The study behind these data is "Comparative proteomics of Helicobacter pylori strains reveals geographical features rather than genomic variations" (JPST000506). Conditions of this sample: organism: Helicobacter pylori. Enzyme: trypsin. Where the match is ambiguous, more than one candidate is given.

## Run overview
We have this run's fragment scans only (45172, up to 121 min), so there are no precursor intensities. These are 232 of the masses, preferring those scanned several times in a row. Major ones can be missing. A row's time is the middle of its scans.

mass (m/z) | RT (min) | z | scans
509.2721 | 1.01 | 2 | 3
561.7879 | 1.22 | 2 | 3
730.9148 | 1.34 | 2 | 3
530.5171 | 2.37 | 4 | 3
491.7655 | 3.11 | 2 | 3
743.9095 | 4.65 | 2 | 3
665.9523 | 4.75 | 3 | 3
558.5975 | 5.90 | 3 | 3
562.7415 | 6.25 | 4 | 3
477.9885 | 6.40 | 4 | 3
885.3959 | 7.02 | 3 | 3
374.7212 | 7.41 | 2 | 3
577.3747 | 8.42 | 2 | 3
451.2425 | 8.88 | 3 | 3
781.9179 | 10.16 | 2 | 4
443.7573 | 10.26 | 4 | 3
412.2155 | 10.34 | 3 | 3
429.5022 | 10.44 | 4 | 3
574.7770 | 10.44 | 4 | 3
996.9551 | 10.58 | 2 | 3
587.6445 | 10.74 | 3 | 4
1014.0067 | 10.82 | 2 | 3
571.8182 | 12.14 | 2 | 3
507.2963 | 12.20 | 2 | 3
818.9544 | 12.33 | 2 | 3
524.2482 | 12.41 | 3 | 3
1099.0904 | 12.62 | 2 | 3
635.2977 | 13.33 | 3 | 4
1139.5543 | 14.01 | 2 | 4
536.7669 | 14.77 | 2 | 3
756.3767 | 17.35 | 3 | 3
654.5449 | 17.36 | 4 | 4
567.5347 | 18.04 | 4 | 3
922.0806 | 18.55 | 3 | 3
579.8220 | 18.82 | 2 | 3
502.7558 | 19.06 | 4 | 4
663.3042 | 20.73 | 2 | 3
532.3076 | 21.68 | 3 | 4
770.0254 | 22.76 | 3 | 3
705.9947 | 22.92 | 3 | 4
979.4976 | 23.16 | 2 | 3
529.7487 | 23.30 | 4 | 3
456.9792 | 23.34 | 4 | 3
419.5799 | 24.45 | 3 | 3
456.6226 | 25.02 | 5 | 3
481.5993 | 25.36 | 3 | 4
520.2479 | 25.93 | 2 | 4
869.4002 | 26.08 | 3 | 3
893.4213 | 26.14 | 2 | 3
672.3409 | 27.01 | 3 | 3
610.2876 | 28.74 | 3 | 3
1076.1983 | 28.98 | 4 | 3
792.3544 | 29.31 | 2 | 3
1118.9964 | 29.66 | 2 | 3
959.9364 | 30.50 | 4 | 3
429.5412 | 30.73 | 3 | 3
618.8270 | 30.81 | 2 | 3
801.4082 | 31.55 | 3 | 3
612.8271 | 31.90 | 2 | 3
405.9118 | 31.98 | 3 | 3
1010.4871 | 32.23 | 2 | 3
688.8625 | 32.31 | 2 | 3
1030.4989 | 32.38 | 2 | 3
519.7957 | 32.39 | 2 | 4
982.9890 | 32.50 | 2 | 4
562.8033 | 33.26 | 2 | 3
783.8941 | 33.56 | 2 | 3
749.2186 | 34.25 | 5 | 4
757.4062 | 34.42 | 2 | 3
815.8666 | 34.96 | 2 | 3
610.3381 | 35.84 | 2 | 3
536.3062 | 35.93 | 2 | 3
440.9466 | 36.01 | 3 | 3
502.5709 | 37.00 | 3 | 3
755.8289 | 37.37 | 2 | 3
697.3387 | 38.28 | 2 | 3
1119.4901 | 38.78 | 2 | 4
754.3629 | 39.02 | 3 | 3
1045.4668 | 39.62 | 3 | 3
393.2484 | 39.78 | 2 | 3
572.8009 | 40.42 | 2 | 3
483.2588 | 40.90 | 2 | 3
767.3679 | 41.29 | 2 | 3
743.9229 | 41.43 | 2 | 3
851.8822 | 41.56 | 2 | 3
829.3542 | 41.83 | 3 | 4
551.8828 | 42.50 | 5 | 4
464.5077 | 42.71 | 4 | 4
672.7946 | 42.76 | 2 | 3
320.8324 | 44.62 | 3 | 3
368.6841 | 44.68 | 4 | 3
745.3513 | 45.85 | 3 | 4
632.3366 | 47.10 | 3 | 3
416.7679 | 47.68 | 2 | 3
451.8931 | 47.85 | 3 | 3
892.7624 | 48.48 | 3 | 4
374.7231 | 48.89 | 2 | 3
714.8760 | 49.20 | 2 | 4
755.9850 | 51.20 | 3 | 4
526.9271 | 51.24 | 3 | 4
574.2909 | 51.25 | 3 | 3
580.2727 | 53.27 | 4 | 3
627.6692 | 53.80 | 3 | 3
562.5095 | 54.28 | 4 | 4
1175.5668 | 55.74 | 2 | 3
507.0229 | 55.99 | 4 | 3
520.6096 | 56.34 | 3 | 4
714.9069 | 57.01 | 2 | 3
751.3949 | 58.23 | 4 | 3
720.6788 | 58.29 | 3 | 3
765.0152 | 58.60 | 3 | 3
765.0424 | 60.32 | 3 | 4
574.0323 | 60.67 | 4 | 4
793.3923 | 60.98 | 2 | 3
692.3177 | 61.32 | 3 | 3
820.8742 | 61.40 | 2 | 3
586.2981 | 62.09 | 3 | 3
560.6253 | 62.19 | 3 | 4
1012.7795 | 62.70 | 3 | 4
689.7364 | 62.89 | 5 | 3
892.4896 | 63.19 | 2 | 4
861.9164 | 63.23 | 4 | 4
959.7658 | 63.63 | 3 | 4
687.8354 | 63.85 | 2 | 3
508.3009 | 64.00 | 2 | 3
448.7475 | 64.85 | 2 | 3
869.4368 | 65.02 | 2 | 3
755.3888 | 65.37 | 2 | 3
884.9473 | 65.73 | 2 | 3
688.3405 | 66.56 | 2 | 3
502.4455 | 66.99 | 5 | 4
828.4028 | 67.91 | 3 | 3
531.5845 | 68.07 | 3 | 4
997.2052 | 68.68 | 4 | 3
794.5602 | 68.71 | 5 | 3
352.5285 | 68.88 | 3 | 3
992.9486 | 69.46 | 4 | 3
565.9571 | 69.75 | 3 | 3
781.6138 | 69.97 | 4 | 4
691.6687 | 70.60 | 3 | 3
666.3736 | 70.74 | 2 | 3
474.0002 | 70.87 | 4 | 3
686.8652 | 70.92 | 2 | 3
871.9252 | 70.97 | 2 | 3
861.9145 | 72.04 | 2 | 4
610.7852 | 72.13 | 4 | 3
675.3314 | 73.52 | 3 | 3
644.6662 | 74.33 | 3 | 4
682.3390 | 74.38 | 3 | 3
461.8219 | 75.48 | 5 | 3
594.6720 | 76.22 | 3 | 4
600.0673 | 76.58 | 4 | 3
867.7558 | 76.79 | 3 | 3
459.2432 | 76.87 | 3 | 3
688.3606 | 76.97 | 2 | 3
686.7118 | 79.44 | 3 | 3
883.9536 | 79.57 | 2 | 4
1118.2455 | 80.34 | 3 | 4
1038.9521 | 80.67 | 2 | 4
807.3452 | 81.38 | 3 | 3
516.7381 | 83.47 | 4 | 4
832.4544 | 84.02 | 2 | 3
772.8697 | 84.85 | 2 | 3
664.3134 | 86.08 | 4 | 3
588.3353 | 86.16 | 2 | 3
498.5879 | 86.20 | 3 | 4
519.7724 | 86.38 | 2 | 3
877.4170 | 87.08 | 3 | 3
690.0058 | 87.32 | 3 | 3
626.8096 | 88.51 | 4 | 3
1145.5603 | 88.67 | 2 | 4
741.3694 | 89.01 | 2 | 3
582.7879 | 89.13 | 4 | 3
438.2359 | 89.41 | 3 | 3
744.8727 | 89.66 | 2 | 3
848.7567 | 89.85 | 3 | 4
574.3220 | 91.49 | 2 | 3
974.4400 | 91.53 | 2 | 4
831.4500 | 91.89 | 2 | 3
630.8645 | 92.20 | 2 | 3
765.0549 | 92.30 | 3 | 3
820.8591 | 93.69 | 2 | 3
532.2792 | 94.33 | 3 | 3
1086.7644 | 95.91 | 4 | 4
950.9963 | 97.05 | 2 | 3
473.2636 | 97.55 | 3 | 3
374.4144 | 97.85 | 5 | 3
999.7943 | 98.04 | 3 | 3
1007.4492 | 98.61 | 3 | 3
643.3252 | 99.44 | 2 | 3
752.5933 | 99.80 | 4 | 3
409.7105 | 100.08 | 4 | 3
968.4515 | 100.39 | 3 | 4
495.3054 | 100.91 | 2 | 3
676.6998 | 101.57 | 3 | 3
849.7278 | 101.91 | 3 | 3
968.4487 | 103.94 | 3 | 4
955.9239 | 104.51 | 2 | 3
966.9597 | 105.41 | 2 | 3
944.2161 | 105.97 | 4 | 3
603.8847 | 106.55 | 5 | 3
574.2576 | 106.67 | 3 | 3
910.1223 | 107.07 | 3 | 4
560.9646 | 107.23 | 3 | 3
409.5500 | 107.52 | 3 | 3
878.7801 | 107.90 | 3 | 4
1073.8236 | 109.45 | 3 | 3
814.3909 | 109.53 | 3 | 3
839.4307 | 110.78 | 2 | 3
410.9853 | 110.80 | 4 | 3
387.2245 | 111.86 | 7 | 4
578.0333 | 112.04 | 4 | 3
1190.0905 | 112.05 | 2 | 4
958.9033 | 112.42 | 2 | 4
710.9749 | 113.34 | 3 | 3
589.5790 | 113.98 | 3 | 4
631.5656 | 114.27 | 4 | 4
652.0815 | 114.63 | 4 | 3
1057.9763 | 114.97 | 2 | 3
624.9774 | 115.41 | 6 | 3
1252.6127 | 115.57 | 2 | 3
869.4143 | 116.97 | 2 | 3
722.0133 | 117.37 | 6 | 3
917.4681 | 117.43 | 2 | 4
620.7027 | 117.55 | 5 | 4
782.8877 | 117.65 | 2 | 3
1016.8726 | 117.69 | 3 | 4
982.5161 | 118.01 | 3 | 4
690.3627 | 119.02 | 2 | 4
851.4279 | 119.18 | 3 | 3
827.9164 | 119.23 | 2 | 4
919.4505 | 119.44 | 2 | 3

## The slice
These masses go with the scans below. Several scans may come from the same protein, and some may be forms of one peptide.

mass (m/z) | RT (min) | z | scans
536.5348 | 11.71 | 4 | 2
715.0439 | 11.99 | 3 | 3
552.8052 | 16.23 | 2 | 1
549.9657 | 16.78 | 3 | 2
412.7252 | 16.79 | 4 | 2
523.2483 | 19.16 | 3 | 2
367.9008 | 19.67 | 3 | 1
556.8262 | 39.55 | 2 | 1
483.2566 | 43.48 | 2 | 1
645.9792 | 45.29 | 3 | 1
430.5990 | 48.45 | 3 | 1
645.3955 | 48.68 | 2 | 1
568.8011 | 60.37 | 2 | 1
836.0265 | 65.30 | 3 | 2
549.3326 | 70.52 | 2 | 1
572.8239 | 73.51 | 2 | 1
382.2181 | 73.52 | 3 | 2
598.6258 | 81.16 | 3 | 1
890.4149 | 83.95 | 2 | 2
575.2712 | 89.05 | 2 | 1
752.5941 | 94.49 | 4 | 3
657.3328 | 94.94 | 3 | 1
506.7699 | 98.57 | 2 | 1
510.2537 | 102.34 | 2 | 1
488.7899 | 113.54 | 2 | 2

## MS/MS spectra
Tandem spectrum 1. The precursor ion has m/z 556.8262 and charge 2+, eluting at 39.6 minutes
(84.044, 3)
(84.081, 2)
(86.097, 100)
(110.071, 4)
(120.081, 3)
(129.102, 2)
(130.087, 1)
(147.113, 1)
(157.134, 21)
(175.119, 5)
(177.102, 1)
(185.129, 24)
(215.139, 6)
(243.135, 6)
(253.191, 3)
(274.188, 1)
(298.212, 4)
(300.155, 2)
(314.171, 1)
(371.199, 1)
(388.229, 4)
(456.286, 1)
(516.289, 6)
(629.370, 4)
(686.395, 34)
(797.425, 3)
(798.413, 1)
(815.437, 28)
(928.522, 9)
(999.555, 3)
Best hit: LAIEGLQNVR (0.99)
Peak identities:
84.044: imm E-H2O
86.097: imm L/I
157.134: a2
175.119: y1
185.129: b2
215.139: internal-IE-CO
243.135: internal-IE
274.188: y2
298.212: b3
300.155: internal-IEG
314.171: internal-AIE
371.199: y3-NH3
388.229: y3
516.289: y4
629.370: y5
686.395: y6
797.425: y7-H2O
798.413: y7-NH3
815.437: y7
928.522: y8
999.555: y9

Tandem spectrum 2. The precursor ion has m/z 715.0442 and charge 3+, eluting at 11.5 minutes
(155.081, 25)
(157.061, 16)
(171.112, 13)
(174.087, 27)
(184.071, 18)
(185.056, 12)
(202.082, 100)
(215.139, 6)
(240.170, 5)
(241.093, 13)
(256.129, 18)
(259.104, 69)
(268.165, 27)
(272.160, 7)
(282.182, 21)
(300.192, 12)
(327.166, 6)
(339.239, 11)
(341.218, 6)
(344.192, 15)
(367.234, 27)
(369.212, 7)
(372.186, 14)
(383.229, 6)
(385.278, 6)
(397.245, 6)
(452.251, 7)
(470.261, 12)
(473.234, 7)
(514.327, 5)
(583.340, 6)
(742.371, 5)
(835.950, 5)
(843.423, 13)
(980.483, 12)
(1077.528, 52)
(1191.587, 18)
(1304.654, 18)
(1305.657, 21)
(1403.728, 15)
Best hit: NSGITPGIVLNPHTHEESIK (0.65); else NSGITPGIVLNPHTHEESLK (0.35)
Peak identities, taking the likeliest candidate:
155.081: internal-PG
171.112: internal-GI
174.087: a2
184.071: b2-H2O
185.056: b2-NH3
202.082: b2
215.139: internal-IT
241.093: b3-H2O
256.129: internal-TPG
259.104: b3
268.165: internal-PGI
272.160: internal-GIT
344.192: a4
367.234: internal-PGIV
369.212: internal-GITP
372.186: b4
473.234: b5
742.371: y6
835.950: y15++
843.423: y7
980.483: y8
1077.528: y9
1191.587: y10
1304.654: y11
1305.657: y11 isotope
1403.728: y12

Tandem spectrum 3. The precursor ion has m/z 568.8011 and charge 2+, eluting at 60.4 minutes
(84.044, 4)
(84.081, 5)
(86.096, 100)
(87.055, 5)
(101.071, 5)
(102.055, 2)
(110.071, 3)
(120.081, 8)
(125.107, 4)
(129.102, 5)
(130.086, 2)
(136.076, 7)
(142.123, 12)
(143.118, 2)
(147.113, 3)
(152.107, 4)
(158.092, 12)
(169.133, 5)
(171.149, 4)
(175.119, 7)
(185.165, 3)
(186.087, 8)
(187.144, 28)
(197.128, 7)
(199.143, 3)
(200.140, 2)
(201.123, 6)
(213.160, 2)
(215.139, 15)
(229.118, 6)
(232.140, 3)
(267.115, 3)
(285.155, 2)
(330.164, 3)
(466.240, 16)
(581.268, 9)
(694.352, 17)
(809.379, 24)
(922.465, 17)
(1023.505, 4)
Best hit: LTIDLDYQR (0.99)
Peak identities:
84.044: imm Q-NH3
86.096: imm L/I
101.071: imm Q
136.076: imm Y
158.092: y1-NH3
175.119: y1
187.144: a2
197.128: b2-H2O
201.123: internal-ID-CO
215.139: b2
229.118: internal-ID
330.164: internal-TID
466.240: y3
581.268: y4
694.352: y5
809.379: y6
922.465: y7
1023.505: y8

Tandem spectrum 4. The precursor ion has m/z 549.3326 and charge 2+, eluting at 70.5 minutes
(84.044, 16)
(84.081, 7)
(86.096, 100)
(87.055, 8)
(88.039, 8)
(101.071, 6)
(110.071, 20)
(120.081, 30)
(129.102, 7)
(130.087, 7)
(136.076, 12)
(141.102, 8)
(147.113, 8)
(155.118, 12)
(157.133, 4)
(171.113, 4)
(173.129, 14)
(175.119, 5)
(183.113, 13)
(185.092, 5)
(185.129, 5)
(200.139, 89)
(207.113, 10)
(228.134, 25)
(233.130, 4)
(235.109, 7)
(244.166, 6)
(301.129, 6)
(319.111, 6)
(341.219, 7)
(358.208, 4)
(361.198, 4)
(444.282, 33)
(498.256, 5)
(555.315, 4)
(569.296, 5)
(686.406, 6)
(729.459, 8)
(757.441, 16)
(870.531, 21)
Best hit: NILAIEPSLK (0.99)
Peak identities:
84.044: imm E-H2O
84.081: imm K-NH3
86.096: imm L/I
87.055: a1
129.102: y1-H2O
130.087: y1-NH3
147.113: y1
157.133: internal-LA-CO
185.092: internal-PS
185.129: internal-LA
200.139: a2
228.134: b2
341.219: b3
444.282: y4
555.315: y5-H2O
686.406: y6
757.441: y7
870.531: y8

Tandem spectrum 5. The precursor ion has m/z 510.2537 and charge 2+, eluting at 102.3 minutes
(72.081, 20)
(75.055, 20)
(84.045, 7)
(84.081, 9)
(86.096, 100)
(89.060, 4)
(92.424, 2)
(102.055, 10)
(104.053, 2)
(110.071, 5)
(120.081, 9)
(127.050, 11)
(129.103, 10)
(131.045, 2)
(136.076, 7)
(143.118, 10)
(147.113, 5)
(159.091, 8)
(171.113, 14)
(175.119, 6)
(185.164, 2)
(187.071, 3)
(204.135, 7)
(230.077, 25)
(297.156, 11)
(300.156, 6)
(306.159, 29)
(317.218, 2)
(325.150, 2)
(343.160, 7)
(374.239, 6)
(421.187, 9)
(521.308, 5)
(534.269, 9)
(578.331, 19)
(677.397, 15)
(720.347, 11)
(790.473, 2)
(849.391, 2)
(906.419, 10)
Best hit: LGEWLDMR (0.99)
Peak identities:
84.045: imm E-H2O
86.096: imm L/I
102.055: imm E
104.053: imm M
143.118: a2
159.091: imm W
171.113: b2
175.119: y1
187.071: internal-GE
300.156: b3
306.159: y2
421.187: y3
534.269: y4
720.347: y5
849.391: y6
906.419: y7

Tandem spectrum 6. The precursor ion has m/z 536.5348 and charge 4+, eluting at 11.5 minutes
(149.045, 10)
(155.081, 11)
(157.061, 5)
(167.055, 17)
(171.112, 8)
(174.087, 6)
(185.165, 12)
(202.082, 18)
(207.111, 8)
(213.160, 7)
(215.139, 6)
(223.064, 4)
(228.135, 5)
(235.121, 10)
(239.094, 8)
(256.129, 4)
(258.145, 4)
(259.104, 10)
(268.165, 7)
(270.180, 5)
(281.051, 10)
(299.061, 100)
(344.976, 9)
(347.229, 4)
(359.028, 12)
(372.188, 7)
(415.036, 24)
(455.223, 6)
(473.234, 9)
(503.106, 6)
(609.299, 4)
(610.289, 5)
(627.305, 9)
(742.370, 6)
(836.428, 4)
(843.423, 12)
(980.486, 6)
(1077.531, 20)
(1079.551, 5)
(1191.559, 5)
Best hit: NSGITPGIVLNPHTHEESIK (0.65); else NSGITPGIVLNPHTHEESLK (0.35)
Peak identities, taking the likeliest candidate:
174.087: a2
202.082: b2
256.129: internal-TPG
258.145: internal-SGI
259.104: b3
268.165: internal-PGI
270.180: internal-GIV
347.229: y3
372.188: b4
455.223: b5-H2O
473.234: b5
609.299: b7-H2O
610.289: b7-NH3
627.305: b7
742.370: y6
843.423: y7
980.486: y8
1077.531: y9
1191.559: y10

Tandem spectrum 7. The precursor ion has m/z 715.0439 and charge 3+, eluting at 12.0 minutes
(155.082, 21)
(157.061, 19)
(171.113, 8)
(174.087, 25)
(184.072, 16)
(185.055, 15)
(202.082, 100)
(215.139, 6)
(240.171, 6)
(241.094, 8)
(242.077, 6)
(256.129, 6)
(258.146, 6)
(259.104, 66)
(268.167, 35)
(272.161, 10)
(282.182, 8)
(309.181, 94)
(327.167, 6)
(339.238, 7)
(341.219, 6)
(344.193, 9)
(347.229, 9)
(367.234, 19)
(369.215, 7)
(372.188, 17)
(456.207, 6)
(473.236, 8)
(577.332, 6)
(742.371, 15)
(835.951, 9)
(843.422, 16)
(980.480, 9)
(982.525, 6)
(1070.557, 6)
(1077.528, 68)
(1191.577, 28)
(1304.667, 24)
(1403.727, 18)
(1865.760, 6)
Best hit: NSGITPGIVLNPHTHEESIK (0.65); else NSGITPGIVLNPHTHEESLK (0.35)
Peak identities, taking the likeliest candidate:
155.082: internal-PG
171.113: internal-GI
174.087: a2
184.072: b2-H2O
185.055: b2-NH3
202.082: b2
215.139: internal-IT
241.094: b3-H2O
242.077: b3-NH3
256.129: internal-TPG
258.146: internal-SGI
259.104: b3
268.167: internal-PGI
272.161: internal-GIT
344.193: a4
347.229: y3
367.234: internal-PGIV
369.215: internal-GITP
372.188: b4
456.207: b5-NH3
473.236: b5
742.371: y6
835.951: y15++
843.422: y7
980.480: y8
1077.528: y9
1191.577: y10
1304.667: y11
1403.727: y12

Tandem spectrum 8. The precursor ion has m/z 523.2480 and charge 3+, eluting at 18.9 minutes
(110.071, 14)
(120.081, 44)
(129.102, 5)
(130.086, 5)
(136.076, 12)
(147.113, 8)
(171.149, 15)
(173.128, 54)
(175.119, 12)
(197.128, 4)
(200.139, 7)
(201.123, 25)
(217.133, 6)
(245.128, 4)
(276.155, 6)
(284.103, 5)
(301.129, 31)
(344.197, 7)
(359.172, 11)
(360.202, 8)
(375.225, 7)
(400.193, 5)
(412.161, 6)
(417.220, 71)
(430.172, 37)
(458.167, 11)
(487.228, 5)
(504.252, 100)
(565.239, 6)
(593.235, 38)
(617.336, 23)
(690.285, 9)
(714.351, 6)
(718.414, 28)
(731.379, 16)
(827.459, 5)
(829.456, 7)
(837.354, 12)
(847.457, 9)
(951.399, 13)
Best hit: YHEYPFNLSGGQR (0.99)
Peak identities:
110.071: imm H
120.081: imm F
136.076: imm Y
173.128: internal-LS-CO
175.119: y1
201.123: internal-LS
217.133: internal-PF-CO
245.128: internal-PF
301.129: b2
359.172: internal-PFN
360.202: y3
400.193: y4-NH3
412.161: b3-H2O
417.220: y4
430.172: b3
487.228: y5-NH3
504.252: y5
565.239: a4
593.235: b4
617.336: y6
690.285: b5
714.351: y7-NH3
731.379: y7
837.354: b6
951.399: b7

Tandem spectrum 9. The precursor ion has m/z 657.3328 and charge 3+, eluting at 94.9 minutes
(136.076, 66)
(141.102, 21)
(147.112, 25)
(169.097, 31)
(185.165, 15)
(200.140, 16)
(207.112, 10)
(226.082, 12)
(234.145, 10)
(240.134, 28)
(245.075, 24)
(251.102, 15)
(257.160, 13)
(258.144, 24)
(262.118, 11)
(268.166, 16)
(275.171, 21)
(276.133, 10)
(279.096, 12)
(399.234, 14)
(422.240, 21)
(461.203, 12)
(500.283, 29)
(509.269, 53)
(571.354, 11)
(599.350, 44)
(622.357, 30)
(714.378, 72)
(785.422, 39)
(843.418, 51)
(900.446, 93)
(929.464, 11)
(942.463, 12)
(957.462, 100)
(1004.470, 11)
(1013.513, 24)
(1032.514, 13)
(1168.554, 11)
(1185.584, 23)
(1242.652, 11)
Best hit: RLETVDENIDYLSFQK (0.99)
Peak identities:
136.076: imm Y
147.112: y1
245.075: internal-DE
251.102: internal-DY-CO
257.160: y2-H2O
258.144: y2-NH3
275.171: y2
276.133: internal-FQ
279.096: internal-DY
399.234: b3
422.240: y3
500.283: b4
509.269: y4
571.354: a5
599.350: b5
622.357: y5
714.378: b6
785.422: y6
843.418: b7
900.446: y7
929.464: a8
957.462: b8
1168.554: b10-NH3
1185.584: b10

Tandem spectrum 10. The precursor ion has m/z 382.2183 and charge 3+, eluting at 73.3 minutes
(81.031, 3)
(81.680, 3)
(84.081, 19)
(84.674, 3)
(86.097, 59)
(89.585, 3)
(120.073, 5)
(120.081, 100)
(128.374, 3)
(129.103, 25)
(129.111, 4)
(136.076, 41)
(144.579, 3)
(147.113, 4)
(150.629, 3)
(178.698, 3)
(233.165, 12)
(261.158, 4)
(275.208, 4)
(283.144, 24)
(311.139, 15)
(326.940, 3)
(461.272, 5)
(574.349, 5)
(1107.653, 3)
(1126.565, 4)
Best hit: FYFLIADKK (0.99)
Peak identities:
84.081: imm K-NH3
86.097: imm L/I
120.081: imm F
129.103: y1-H2O
136.076: imm Y
147.113: y1
233.165: internal-FL-CO
261.158: internal-FL
275.208: y2
283.144: a2
311.139: b2
461.272: y4

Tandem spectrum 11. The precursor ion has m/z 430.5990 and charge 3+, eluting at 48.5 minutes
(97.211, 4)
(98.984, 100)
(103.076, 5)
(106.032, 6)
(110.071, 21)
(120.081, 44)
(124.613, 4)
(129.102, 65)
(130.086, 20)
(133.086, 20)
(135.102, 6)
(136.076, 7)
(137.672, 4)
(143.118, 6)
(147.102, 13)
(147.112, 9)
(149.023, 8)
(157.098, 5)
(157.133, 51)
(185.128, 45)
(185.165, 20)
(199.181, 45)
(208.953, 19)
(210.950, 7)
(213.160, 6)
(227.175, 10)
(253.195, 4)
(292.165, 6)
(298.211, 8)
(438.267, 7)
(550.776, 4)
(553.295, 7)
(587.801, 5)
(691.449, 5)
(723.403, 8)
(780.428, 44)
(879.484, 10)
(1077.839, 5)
Best hit: ILALVGGIDYKK (0.99)
Peak identities:
129.102: y1-H2O
130.086: y1-NH3
136.076: imm Y
147.112: y1
199.181: a2
227.175: b2
298.211: b3
438.267: y3
553.295: y4
723.403: y6
780.428: y7
879.484: y8

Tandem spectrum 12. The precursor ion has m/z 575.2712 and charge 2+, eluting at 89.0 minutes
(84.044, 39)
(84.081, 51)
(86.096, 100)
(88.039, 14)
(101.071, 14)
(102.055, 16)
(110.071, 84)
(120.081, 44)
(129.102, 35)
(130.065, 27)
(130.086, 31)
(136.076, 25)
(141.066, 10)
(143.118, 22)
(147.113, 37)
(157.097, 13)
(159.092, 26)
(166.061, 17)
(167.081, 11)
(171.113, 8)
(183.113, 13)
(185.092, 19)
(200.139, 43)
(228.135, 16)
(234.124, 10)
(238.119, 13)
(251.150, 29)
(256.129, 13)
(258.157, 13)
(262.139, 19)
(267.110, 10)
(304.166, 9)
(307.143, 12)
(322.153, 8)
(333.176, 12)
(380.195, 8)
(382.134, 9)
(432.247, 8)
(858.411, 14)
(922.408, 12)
Best hit: NLGEWLDM(ox)R (0.85)
Peak identities:
84.044: imm E-H2O
86.096: imm L/I
88.039: imm D
102.055: imm E
159.092: imm W
200.139: a2
228.135: b2
258.157: y2-CH4SO
322.153: y2
858.411: y7-CH4SO
922.408: y7

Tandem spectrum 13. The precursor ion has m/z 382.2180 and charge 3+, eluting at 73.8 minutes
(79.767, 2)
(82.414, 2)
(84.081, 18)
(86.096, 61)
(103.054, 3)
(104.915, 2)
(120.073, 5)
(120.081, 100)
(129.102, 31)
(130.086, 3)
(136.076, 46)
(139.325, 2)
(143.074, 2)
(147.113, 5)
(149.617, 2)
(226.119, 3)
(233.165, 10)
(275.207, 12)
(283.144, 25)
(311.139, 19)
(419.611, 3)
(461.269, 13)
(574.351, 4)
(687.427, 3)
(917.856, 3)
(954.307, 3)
Same precursor as scan 10. Recurring here: that scan's b2, y1, y2 and y4.
Best hit: FYFLIADKK (0.99)
Peak identities:
84.081: imm K-NH3
86.096: imm L/I
120.081: imm F
129.102: y1-H2O
130.086: y1-NH3
136.076: imm Y
147.113: y1
275.207: y2
283.144: a2
311.139: b2
461.269: y4
574.351: y5
687.427: y6

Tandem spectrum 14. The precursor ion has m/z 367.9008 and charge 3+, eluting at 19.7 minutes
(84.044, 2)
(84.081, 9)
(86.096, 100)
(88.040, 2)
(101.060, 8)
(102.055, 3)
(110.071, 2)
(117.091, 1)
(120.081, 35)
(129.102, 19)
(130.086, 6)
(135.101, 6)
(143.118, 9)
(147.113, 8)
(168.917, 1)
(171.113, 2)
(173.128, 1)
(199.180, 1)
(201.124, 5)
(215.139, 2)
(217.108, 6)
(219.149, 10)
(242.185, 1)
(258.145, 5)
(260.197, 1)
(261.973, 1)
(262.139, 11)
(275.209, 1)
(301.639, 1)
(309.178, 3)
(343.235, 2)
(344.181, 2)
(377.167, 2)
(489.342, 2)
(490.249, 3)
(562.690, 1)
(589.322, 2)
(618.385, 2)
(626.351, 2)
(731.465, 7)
Best hit: LSGLLETLKK (0.99)
Peak identities:
84.044: imm E-H2O
84.081: imm K-NH3
86.096: imm L/I
102.055: imm E
129.102: y1-H2O
130.086: y1-NH3
143.118: internal-GL-CO
147.113: y1
171.113: internal-GL
173.128: a2
201.124: b2
215.139: internal-TL
242.185: internal-LK
258.145: b3
275.209: y2
343.235: internal-TLK
344.181: internal-LET
489.342: y4
618.385: y5
731.465: y6

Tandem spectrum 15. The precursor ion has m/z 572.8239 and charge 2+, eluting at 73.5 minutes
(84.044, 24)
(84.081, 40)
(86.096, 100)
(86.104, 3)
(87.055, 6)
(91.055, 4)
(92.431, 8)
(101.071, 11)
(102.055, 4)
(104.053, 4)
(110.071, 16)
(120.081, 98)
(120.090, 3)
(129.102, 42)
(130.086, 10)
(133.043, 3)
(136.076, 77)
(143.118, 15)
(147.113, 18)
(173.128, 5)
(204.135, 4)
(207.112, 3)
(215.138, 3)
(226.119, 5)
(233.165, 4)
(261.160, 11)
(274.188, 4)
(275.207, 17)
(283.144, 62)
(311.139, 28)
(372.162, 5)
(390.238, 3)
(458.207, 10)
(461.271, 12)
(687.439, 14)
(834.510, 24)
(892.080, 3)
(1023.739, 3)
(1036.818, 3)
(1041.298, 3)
Same neutral mass as scan 10, in a different charge state and at about the same time. Shared peaks include scan 10's b2, y1, y2 and y4.
Best hit: FYFLIADKK (0.99)
Peak identities:
84.081: imm K-NH3
86.096: imm L/I
120.081: imm F
129.102: y1-H2O
130.086: y1-NH3
136.076: imm Y
147.113: y1
233.165: internal-FL-CO
261.160: internal-FL
275.207: y2
283.144: a2
311.139: b2
390.238: y3
458.207: b3
461.271: y4
687.439: y6
834.510: y7

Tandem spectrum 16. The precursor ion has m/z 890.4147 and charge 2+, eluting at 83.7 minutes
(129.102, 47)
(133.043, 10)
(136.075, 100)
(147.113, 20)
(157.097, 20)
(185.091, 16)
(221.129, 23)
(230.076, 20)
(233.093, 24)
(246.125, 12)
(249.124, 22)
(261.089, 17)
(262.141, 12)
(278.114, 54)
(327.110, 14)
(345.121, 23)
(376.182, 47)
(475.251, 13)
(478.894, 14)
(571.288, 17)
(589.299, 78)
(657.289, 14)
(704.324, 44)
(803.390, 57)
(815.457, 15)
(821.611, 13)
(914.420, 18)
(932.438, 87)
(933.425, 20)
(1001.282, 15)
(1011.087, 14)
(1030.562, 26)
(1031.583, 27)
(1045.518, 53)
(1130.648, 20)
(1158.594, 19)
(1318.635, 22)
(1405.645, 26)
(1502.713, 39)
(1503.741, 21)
Best hit: YNPSC(cam)LLEVDGGVNDK (0.99)
Peak identities:
129.102: y1-H2O
133.043: imm C(cam)
136.075: imm Y
147.113: y1
157.097: internal-GV
185.091: internal-PS
230.076: internal-ND
261.089: b2-NH3
262.141: y2
278.114: b2
327.110: internal-PSC(cam)-H2O
345.121: internal-PSC(cam)
376.182: y3
475.251: y4
571.288: y6-H2O
589.299: y6
704.324: y7
803.390: y8
914.420: y9-H2O
932.438: y9
1045.518: y10
1158.594: y11
1318.635: y12
1405.645: y13
1502.713: y14

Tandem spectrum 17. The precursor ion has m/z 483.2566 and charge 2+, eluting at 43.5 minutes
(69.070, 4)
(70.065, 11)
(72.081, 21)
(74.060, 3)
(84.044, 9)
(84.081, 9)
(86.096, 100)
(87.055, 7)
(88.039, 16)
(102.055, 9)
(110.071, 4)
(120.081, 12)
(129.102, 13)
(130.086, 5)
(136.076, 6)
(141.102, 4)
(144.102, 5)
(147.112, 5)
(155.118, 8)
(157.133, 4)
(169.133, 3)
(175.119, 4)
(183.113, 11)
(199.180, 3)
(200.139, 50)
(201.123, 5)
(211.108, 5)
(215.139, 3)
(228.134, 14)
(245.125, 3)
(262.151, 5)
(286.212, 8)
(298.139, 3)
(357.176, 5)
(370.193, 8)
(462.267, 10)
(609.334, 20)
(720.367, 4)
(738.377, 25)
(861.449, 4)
Best hit: NLEFSLSR (0.99)
Peak identities:
84.044: imm E-H2O
86.096: imm L/I
87.055: a1
102.055: imm E
120.081: imm F
175.119: y1
183.113: internal-SL-H2O
200.139: a2
201.123: internal-SL
211.108: b2-NH3
228.134: b2
245.125: y2-NH3
262.151: y2
357.176: b3
462.267: y4
609.334: y5
720.367: y6-H2O
738.377: y6

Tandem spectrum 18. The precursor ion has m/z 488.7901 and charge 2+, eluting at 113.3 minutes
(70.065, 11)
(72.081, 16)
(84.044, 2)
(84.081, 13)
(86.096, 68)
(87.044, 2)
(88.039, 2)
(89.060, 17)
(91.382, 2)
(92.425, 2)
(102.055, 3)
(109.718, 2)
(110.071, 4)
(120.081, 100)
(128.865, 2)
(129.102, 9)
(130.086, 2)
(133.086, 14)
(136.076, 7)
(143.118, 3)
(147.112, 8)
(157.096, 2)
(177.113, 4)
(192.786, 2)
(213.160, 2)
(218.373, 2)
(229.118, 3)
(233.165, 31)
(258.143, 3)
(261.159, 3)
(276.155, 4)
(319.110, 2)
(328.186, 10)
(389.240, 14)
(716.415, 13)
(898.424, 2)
Best hit: FLDLVLEK (0.95)
Peak identities:
72.081: imm V
84.044: imm E-H2O
84.081: imm K-NH3
86.096: imm L/I
88.039: imm D
102.055: imm E
120.081: imm F
129.102: y1-H2O
130.086: y1-NH3
147.112: y1
213.160: internal-LV
229.118: internal-LD
233.165: a2
258.143: y2-H2O
261.159: b2
276.155: y2
328.186: internal-DLV
389.240: y3
716.415: y6

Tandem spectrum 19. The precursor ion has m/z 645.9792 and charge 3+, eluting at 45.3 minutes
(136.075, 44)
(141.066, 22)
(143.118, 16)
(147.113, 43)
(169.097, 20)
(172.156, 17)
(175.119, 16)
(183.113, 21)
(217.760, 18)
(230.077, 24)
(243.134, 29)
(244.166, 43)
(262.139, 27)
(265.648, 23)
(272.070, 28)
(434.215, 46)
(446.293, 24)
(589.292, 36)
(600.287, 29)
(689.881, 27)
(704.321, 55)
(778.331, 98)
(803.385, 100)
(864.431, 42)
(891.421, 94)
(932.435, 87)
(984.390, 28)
Compared with scan 16, this peptide measures about 156.10 Da heavier. Recurring here: scan 16's y1, y2, y6, y7, y8 and y9. Moved by the same mass: that scan's b2 to 434.215 (b3 here).
Best hit: RYNPSC(cam)LLEVDGGVNDK (0.99)
Peak identities:
136.075: imm Y
147.113: y1
230.077: internal-ND
243.134: internal-LE
262.139: y2
434.215: b3
589.292: y6
600.287: b5-H2O
704.321: y7
778.331: b6
803.385: y8
891.421: b7
932.435: y9

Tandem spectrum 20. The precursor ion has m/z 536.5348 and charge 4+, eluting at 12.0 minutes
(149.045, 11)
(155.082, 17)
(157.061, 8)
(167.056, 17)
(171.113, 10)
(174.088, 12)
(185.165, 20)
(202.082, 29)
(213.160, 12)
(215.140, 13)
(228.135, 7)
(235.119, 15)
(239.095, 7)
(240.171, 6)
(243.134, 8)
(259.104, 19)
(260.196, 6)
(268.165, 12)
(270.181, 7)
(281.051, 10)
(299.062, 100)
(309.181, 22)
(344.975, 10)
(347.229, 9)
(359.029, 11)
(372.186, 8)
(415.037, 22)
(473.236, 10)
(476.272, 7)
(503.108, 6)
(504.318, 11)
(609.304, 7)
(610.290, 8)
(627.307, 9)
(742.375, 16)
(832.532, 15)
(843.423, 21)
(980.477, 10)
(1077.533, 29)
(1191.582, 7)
Best hit: NSGITPGIVLNPHTHEESIK (0.65); else NSGITPGIVLNPHTHEESLK (0.35)
Peak identities, taking the likeliest candidate:
174.088: a2
202.082: b2
259.104: b3
260.196: y2
268.165: internal-PGI
270.181: internal-GIV
347.229: y3
372.186: b4
473.236: b5
476.272: y4
609.304: b7-H2O
610.290: b7-NH3
627.307: b7
742.375: y6
843.423: y7
980.477: y8
1077.533: y9
1191.582: y10

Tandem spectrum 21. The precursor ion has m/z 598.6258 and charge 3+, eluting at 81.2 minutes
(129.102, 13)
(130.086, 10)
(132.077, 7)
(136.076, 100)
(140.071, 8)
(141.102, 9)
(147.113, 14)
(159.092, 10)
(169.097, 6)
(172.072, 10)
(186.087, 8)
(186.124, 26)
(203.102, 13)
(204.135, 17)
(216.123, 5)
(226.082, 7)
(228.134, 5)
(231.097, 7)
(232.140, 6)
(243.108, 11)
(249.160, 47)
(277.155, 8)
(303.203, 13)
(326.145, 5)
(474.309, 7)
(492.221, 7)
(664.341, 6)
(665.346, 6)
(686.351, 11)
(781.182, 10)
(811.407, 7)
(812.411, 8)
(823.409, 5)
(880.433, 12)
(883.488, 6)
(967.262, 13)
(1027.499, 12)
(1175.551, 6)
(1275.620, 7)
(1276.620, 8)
Best hit: YLNQTFFGHGYYGVK (0.95)
Peak identities:
129.102: y1-H2O
130.086: y1-NH3
136.076: imm Y
147.113: y1
228.134: internal-LN
243.108: internal-NQ
249.160: a2
277.155: b2
303.203: y3
686.351: y6
823.409: y7
880.433: y8
1027.499: y9
1275.620: y11
1276.620: y11 isotope

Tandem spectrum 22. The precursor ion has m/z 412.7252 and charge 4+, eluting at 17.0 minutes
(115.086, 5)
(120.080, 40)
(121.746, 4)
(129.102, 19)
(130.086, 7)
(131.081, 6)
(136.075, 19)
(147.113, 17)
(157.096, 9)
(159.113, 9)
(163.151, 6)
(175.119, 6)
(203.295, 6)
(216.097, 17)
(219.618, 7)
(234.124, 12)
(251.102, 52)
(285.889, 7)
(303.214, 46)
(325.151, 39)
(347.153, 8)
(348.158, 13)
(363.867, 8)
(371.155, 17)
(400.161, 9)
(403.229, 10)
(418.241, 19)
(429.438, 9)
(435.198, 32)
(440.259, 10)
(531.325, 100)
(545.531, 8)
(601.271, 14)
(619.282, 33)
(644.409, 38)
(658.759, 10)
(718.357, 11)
Best hit: DYRPSVASQILDRK (0.99)
Peak identities:
129.102: y1-H2O
130.086: y1-NH3
136.075: imm Y
147.113: y1
216.097: internal-SQ
251.102: a2
303.214: y2
418.241: y3
435.198: b3
440.259: internal-RPSV
531.325: y4
601.271: b5-H2O
619.282: b5
644.409: y5
718.357: b6

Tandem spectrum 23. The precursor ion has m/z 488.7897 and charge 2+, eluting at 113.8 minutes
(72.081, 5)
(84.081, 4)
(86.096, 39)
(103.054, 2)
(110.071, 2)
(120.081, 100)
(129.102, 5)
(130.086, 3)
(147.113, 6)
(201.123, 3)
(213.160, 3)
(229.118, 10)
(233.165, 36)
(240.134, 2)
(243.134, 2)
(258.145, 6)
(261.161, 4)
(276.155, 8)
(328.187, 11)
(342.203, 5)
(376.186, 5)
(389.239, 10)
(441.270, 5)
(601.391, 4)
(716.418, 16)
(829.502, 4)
The same precursor as scan 18. The peaks in common include scan 18's b2, y1, y2, y3 and y6.
Best hit: FLDLVLEK (0.99)
Peak identities:
72.081: imm V
84.081: imm K-NH3
86.096: imm L/I
120.081: imm F
129.102: y1-H2O
130.086: y1-NH3
147.113: y1
201.123: internal-LD-CO
213.160: internal-LV
229.118: internal-LD
233.165: a2
243.134: internal-LE
258.145: y2-H2O
261.161: b2
276.155: y2
328.187: internal-DLV
342.203: internal-LDL
376.186: b3
389.239: y3
441.270: internal-LDLV
601.391: y5
716.418: y6
829.502: y7

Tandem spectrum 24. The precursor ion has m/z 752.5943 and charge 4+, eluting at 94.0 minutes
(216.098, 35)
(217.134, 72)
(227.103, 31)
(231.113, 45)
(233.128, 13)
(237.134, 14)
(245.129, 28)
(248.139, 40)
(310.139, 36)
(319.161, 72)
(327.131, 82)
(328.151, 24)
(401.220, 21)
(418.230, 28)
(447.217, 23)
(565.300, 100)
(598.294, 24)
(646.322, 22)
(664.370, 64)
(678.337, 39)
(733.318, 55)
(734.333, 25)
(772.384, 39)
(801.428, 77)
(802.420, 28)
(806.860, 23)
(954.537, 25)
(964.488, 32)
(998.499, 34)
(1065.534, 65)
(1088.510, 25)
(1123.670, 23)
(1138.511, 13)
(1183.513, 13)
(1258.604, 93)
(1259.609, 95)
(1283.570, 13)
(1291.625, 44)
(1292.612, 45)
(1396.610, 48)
Best hit: no reliable match

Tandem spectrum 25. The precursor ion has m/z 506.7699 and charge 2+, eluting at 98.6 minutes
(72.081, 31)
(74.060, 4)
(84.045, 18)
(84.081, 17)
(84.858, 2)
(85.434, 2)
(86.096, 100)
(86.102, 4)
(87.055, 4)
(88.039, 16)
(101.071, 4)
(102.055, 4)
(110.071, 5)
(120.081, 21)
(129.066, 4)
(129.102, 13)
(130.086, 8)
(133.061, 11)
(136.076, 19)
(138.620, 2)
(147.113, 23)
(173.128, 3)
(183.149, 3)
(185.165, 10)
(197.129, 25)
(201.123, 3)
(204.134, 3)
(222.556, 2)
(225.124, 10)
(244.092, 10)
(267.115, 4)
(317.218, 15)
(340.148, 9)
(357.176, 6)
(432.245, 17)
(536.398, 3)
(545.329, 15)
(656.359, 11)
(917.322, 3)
Best hit: (pyro)-QLDQLDGLK (0.55); else (pyro)-QLDQLDGIK (0.40)
Peak identities, taking the likeliest candidate:
84.045: a1
84.081: imm K-NH3
86.096: imm L/I
88.039: imm D
101.071: imm Q
129.102: y1-H2O
130.086: y1-NH3
147.113: y1
197.129: a2
225.124: b2
244.092: internal-DQ
317.218: y3
340.148: b3
357.176: internal-LDQ
432.245: y4
545.329: y5
656.359: y6-NH3

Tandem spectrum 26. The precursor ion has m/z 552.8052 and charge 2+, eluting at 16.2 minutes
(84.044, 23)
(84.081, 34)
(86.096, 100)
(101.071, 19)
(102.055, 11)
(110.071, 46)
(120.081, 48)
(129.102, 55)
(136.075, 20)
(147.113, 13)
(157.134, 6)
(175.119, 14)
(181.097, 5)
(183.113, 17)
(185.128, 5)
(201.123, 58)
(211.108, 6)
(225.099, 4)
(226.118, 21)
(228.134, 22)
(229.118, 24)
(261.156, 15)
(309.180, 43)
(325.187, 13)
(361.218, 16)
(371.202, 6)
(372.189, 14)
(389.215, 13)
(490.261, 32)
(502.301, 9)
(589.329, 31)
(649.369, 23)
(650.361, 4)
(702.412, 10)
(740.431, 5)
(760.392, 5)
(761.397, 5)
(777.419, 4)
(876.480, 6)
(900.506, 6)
Best hit: EVVQFLQNK (0.99)
Peak identities:
84.044: imm E-H2O
84.081: imm K-NH3
86.096: imm L/I
101.071: imm Q
102.055: a1
120.081: imm F
129.102: y1-H2O
147.113: y1
201.123: a2
211.108: b2-H2O
228.134: internal-VQ
229.118: b2
261.156: y2
325.187: y5++
371.202: y3-H2O
372.189: y3-NH3
389.215: y3
502.301: y4
649.369: y5
760.392: y6-NH3
777.419: y6

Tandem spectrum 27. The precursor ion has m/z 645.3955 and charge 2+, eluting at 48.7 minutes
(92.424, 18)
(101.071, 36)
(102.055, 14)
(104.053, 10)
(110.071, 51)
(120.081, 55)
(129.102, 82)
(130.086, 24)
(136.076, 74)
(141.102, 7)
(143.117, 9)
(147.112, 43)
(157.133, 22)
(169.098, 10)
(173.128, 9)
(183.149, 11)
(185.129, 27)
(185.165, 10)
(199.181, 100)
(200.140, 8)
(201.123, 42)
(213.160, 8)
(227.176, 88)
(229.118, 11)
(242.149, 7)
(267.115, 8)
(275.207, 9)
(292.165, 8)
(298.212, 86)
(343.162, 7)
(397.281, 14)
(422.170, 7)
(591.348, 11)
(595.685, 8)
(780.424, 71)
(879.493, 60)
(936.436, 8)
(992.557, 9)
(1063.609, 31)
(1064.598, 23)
Same neutral mass as scan 11, at another charge and at about the same time. The peaks in common include that scan's b2, b3, y1, y7 and y8.
Best hit: ILALVGGIDYKK (0.99)
Peak identities:
129.102: y1-H2O
130.086: y1-NH3
136.076: imm Y
147.112: y1
157.133: internal-LA-CO
185.129: internal-LA
185.165: internal-LV-CO
199.181: a2
201.123: internal-ID-CO
213.160: internal-LV
227.176: b2
229.118: internal-ID
275.207: y2
292.165: internal-YK
298.212: b3
343.162: internal-GGID
397.281: internal-LALV
780.424: y7
879.493: y8
1063.609: y10

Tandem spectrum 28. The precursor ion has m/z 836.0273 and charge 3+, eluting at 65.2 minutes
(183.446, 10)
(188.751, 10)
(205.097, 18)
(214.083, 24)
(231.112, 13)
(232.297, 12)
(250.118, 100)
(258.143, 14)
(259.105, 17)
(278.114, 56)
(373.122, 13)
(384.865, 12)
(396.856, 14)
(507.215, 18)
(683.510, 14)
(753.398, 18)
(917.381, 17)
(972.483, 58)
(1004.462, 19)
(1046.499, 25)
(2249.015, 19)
Best hit: unidentified

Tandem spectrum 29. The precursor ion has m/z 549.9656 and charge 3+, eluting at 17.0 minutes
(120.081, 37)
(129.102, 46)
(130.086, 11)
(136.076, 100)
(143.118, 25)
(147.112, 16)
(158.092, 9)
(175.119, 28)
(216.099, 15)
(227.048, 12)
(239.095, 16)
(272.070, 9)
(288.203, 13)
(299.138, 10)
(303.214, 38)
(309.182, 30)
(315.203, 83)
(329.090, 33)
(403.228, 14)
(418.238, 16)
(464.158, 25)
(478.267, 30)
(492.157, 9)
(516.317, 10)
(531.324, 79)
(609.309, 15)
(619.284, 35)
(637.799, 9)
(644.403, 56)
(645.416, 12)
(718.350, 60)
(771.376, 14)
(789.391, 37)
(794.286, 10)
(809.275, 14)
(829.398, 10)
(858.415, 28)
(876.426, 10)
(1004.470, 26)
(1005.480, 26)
The same neutral mass as scan 22, at another charge and at about the same time. The peaks in common include scan 22's b5, b6, y1, y2, y3, y4 and y5.
Best hit: DYRPSVASQILDRK (0.99)
Peak identities:
129.102: y1-H2O
130.086: y1-NH3
136.076: imm Y
147.112: y1
216.099: internal-SQ
303.214: y2
418.238: y3
531.324: y4
619.284: b5
644.403: y5
718.350: b6
771.376: b7-H2O
789.391: b7
858.415: b8-H2O
876.426: b8
1004.470: b9
1005.480: b9 isotope

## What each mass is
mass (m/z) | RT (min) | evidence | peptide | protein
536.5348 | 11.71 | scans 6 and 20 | NSGITPGIVLNPHTHEESIK (I or L uncertain) | a variant or close relative of rpe
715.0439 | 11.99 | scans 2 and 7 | NSGITPGIVLNPHTHEESIK (I or L uncertain) | a variant or close relative of rpe
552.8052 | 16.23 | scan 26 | EVVQFLQNK | a variant or close relative of Copper-transporting ATPase (A0A2T6VV17)
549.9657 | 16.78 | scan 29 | DYRPSVASQILDRK | pbp1
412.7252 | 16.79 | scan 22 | DYRPSVASQILDRK | pbp1
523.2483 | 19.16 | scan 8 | YHEYPFNLSGGQR | ABC transporter ATP-binding protein (A0AAE7TS30)
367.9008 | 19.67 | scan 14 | LSGLLETLKK | Copper-transporting ATPase (A0A2T6VV17)
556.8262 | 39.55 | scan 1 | LAIEGLQNVR | rpe
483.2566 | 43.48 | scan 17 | NLEFSLSR | pbp1
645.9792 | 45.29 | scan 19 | RYNPSC(cam)LLEVDGGVNDK | rpe
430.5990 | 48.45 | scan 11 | ILALVGGIDYKK | pbp1
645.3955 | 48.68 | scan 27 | ILALVGGIDYKK | pbp1
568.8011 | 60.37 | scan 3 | LTIDLDYQR | pbp1
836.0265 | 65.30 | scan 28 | unknown | -
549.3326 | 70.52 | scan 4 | NILAIEPSLK | pbp1
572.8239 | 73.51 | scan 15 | FYFLIADKK | Uncharacterized protein (A0ABD7CAZ7)
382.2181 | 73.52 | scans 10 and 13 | FYFLIADKK | Uncharacterized protein (A0ABD7CAZ7)
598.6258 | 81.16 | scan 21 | YLNQTFFGHGYYGVK | pbp1
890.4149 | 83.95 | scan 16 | YNPSC(cam)LLEVDGGVNDK | rpe
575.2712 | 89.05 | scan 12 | NLGEWLDM(ox)R | Cytochrome bc complex cytochrome b subunit (A0AAW8XF19)
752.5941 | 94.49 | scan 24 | unknown | -
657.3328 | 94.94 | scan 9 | RLETVDENIDYLSFQK | ABC transporter ATP-binding protein (A0AAE7TS30)
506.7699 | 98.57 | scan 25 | (pyro)-QLDQLDGLK (I or L uncertain) | pbp1
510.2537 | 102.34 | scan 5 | LGEWLDMR | Cytochrome bc complex cytochrome b subunit (A0AAW8XF19)
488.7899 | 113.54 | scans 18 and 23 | FLDLVLEK | rpe

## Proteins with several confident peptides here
- Scans 1, 2, 6, 7, 16, 18, 19, 20 and 23: 5 peptides of Ribulose-phosphate 3-epimerase (rpe, P56188) or of its close relatives.
- Scans 3, 4, 11, 17, 21, 22, 25, 27 and 29: 7 peptides of Penicillin binding protein (pbp1, A9ZLW6). These scans cover residues 40-53, 163-177, 214-221, 270-278, 286-294, 342-353 and 608-617 of its 659 residues.
- Scans 5 and 12: 2 peptides of Cytochrome bc complex cytochrome b subunit (RGC53_03880, A0AAW8XF19). These scans cover residues 9-17 of its 412 residues.
- Scans 8 and 9: 2 peptides of ABC transporter ATP-binding protein (HG562_01770, A0AAE7TS30). These scans cover residues 148-160 and 269-284 of its 287 residues.
- Scans 14 and 26: 2 peptides of Copper-transporting ATPase (C2R72_01265, A0A2T6VV17) or of its close relatives.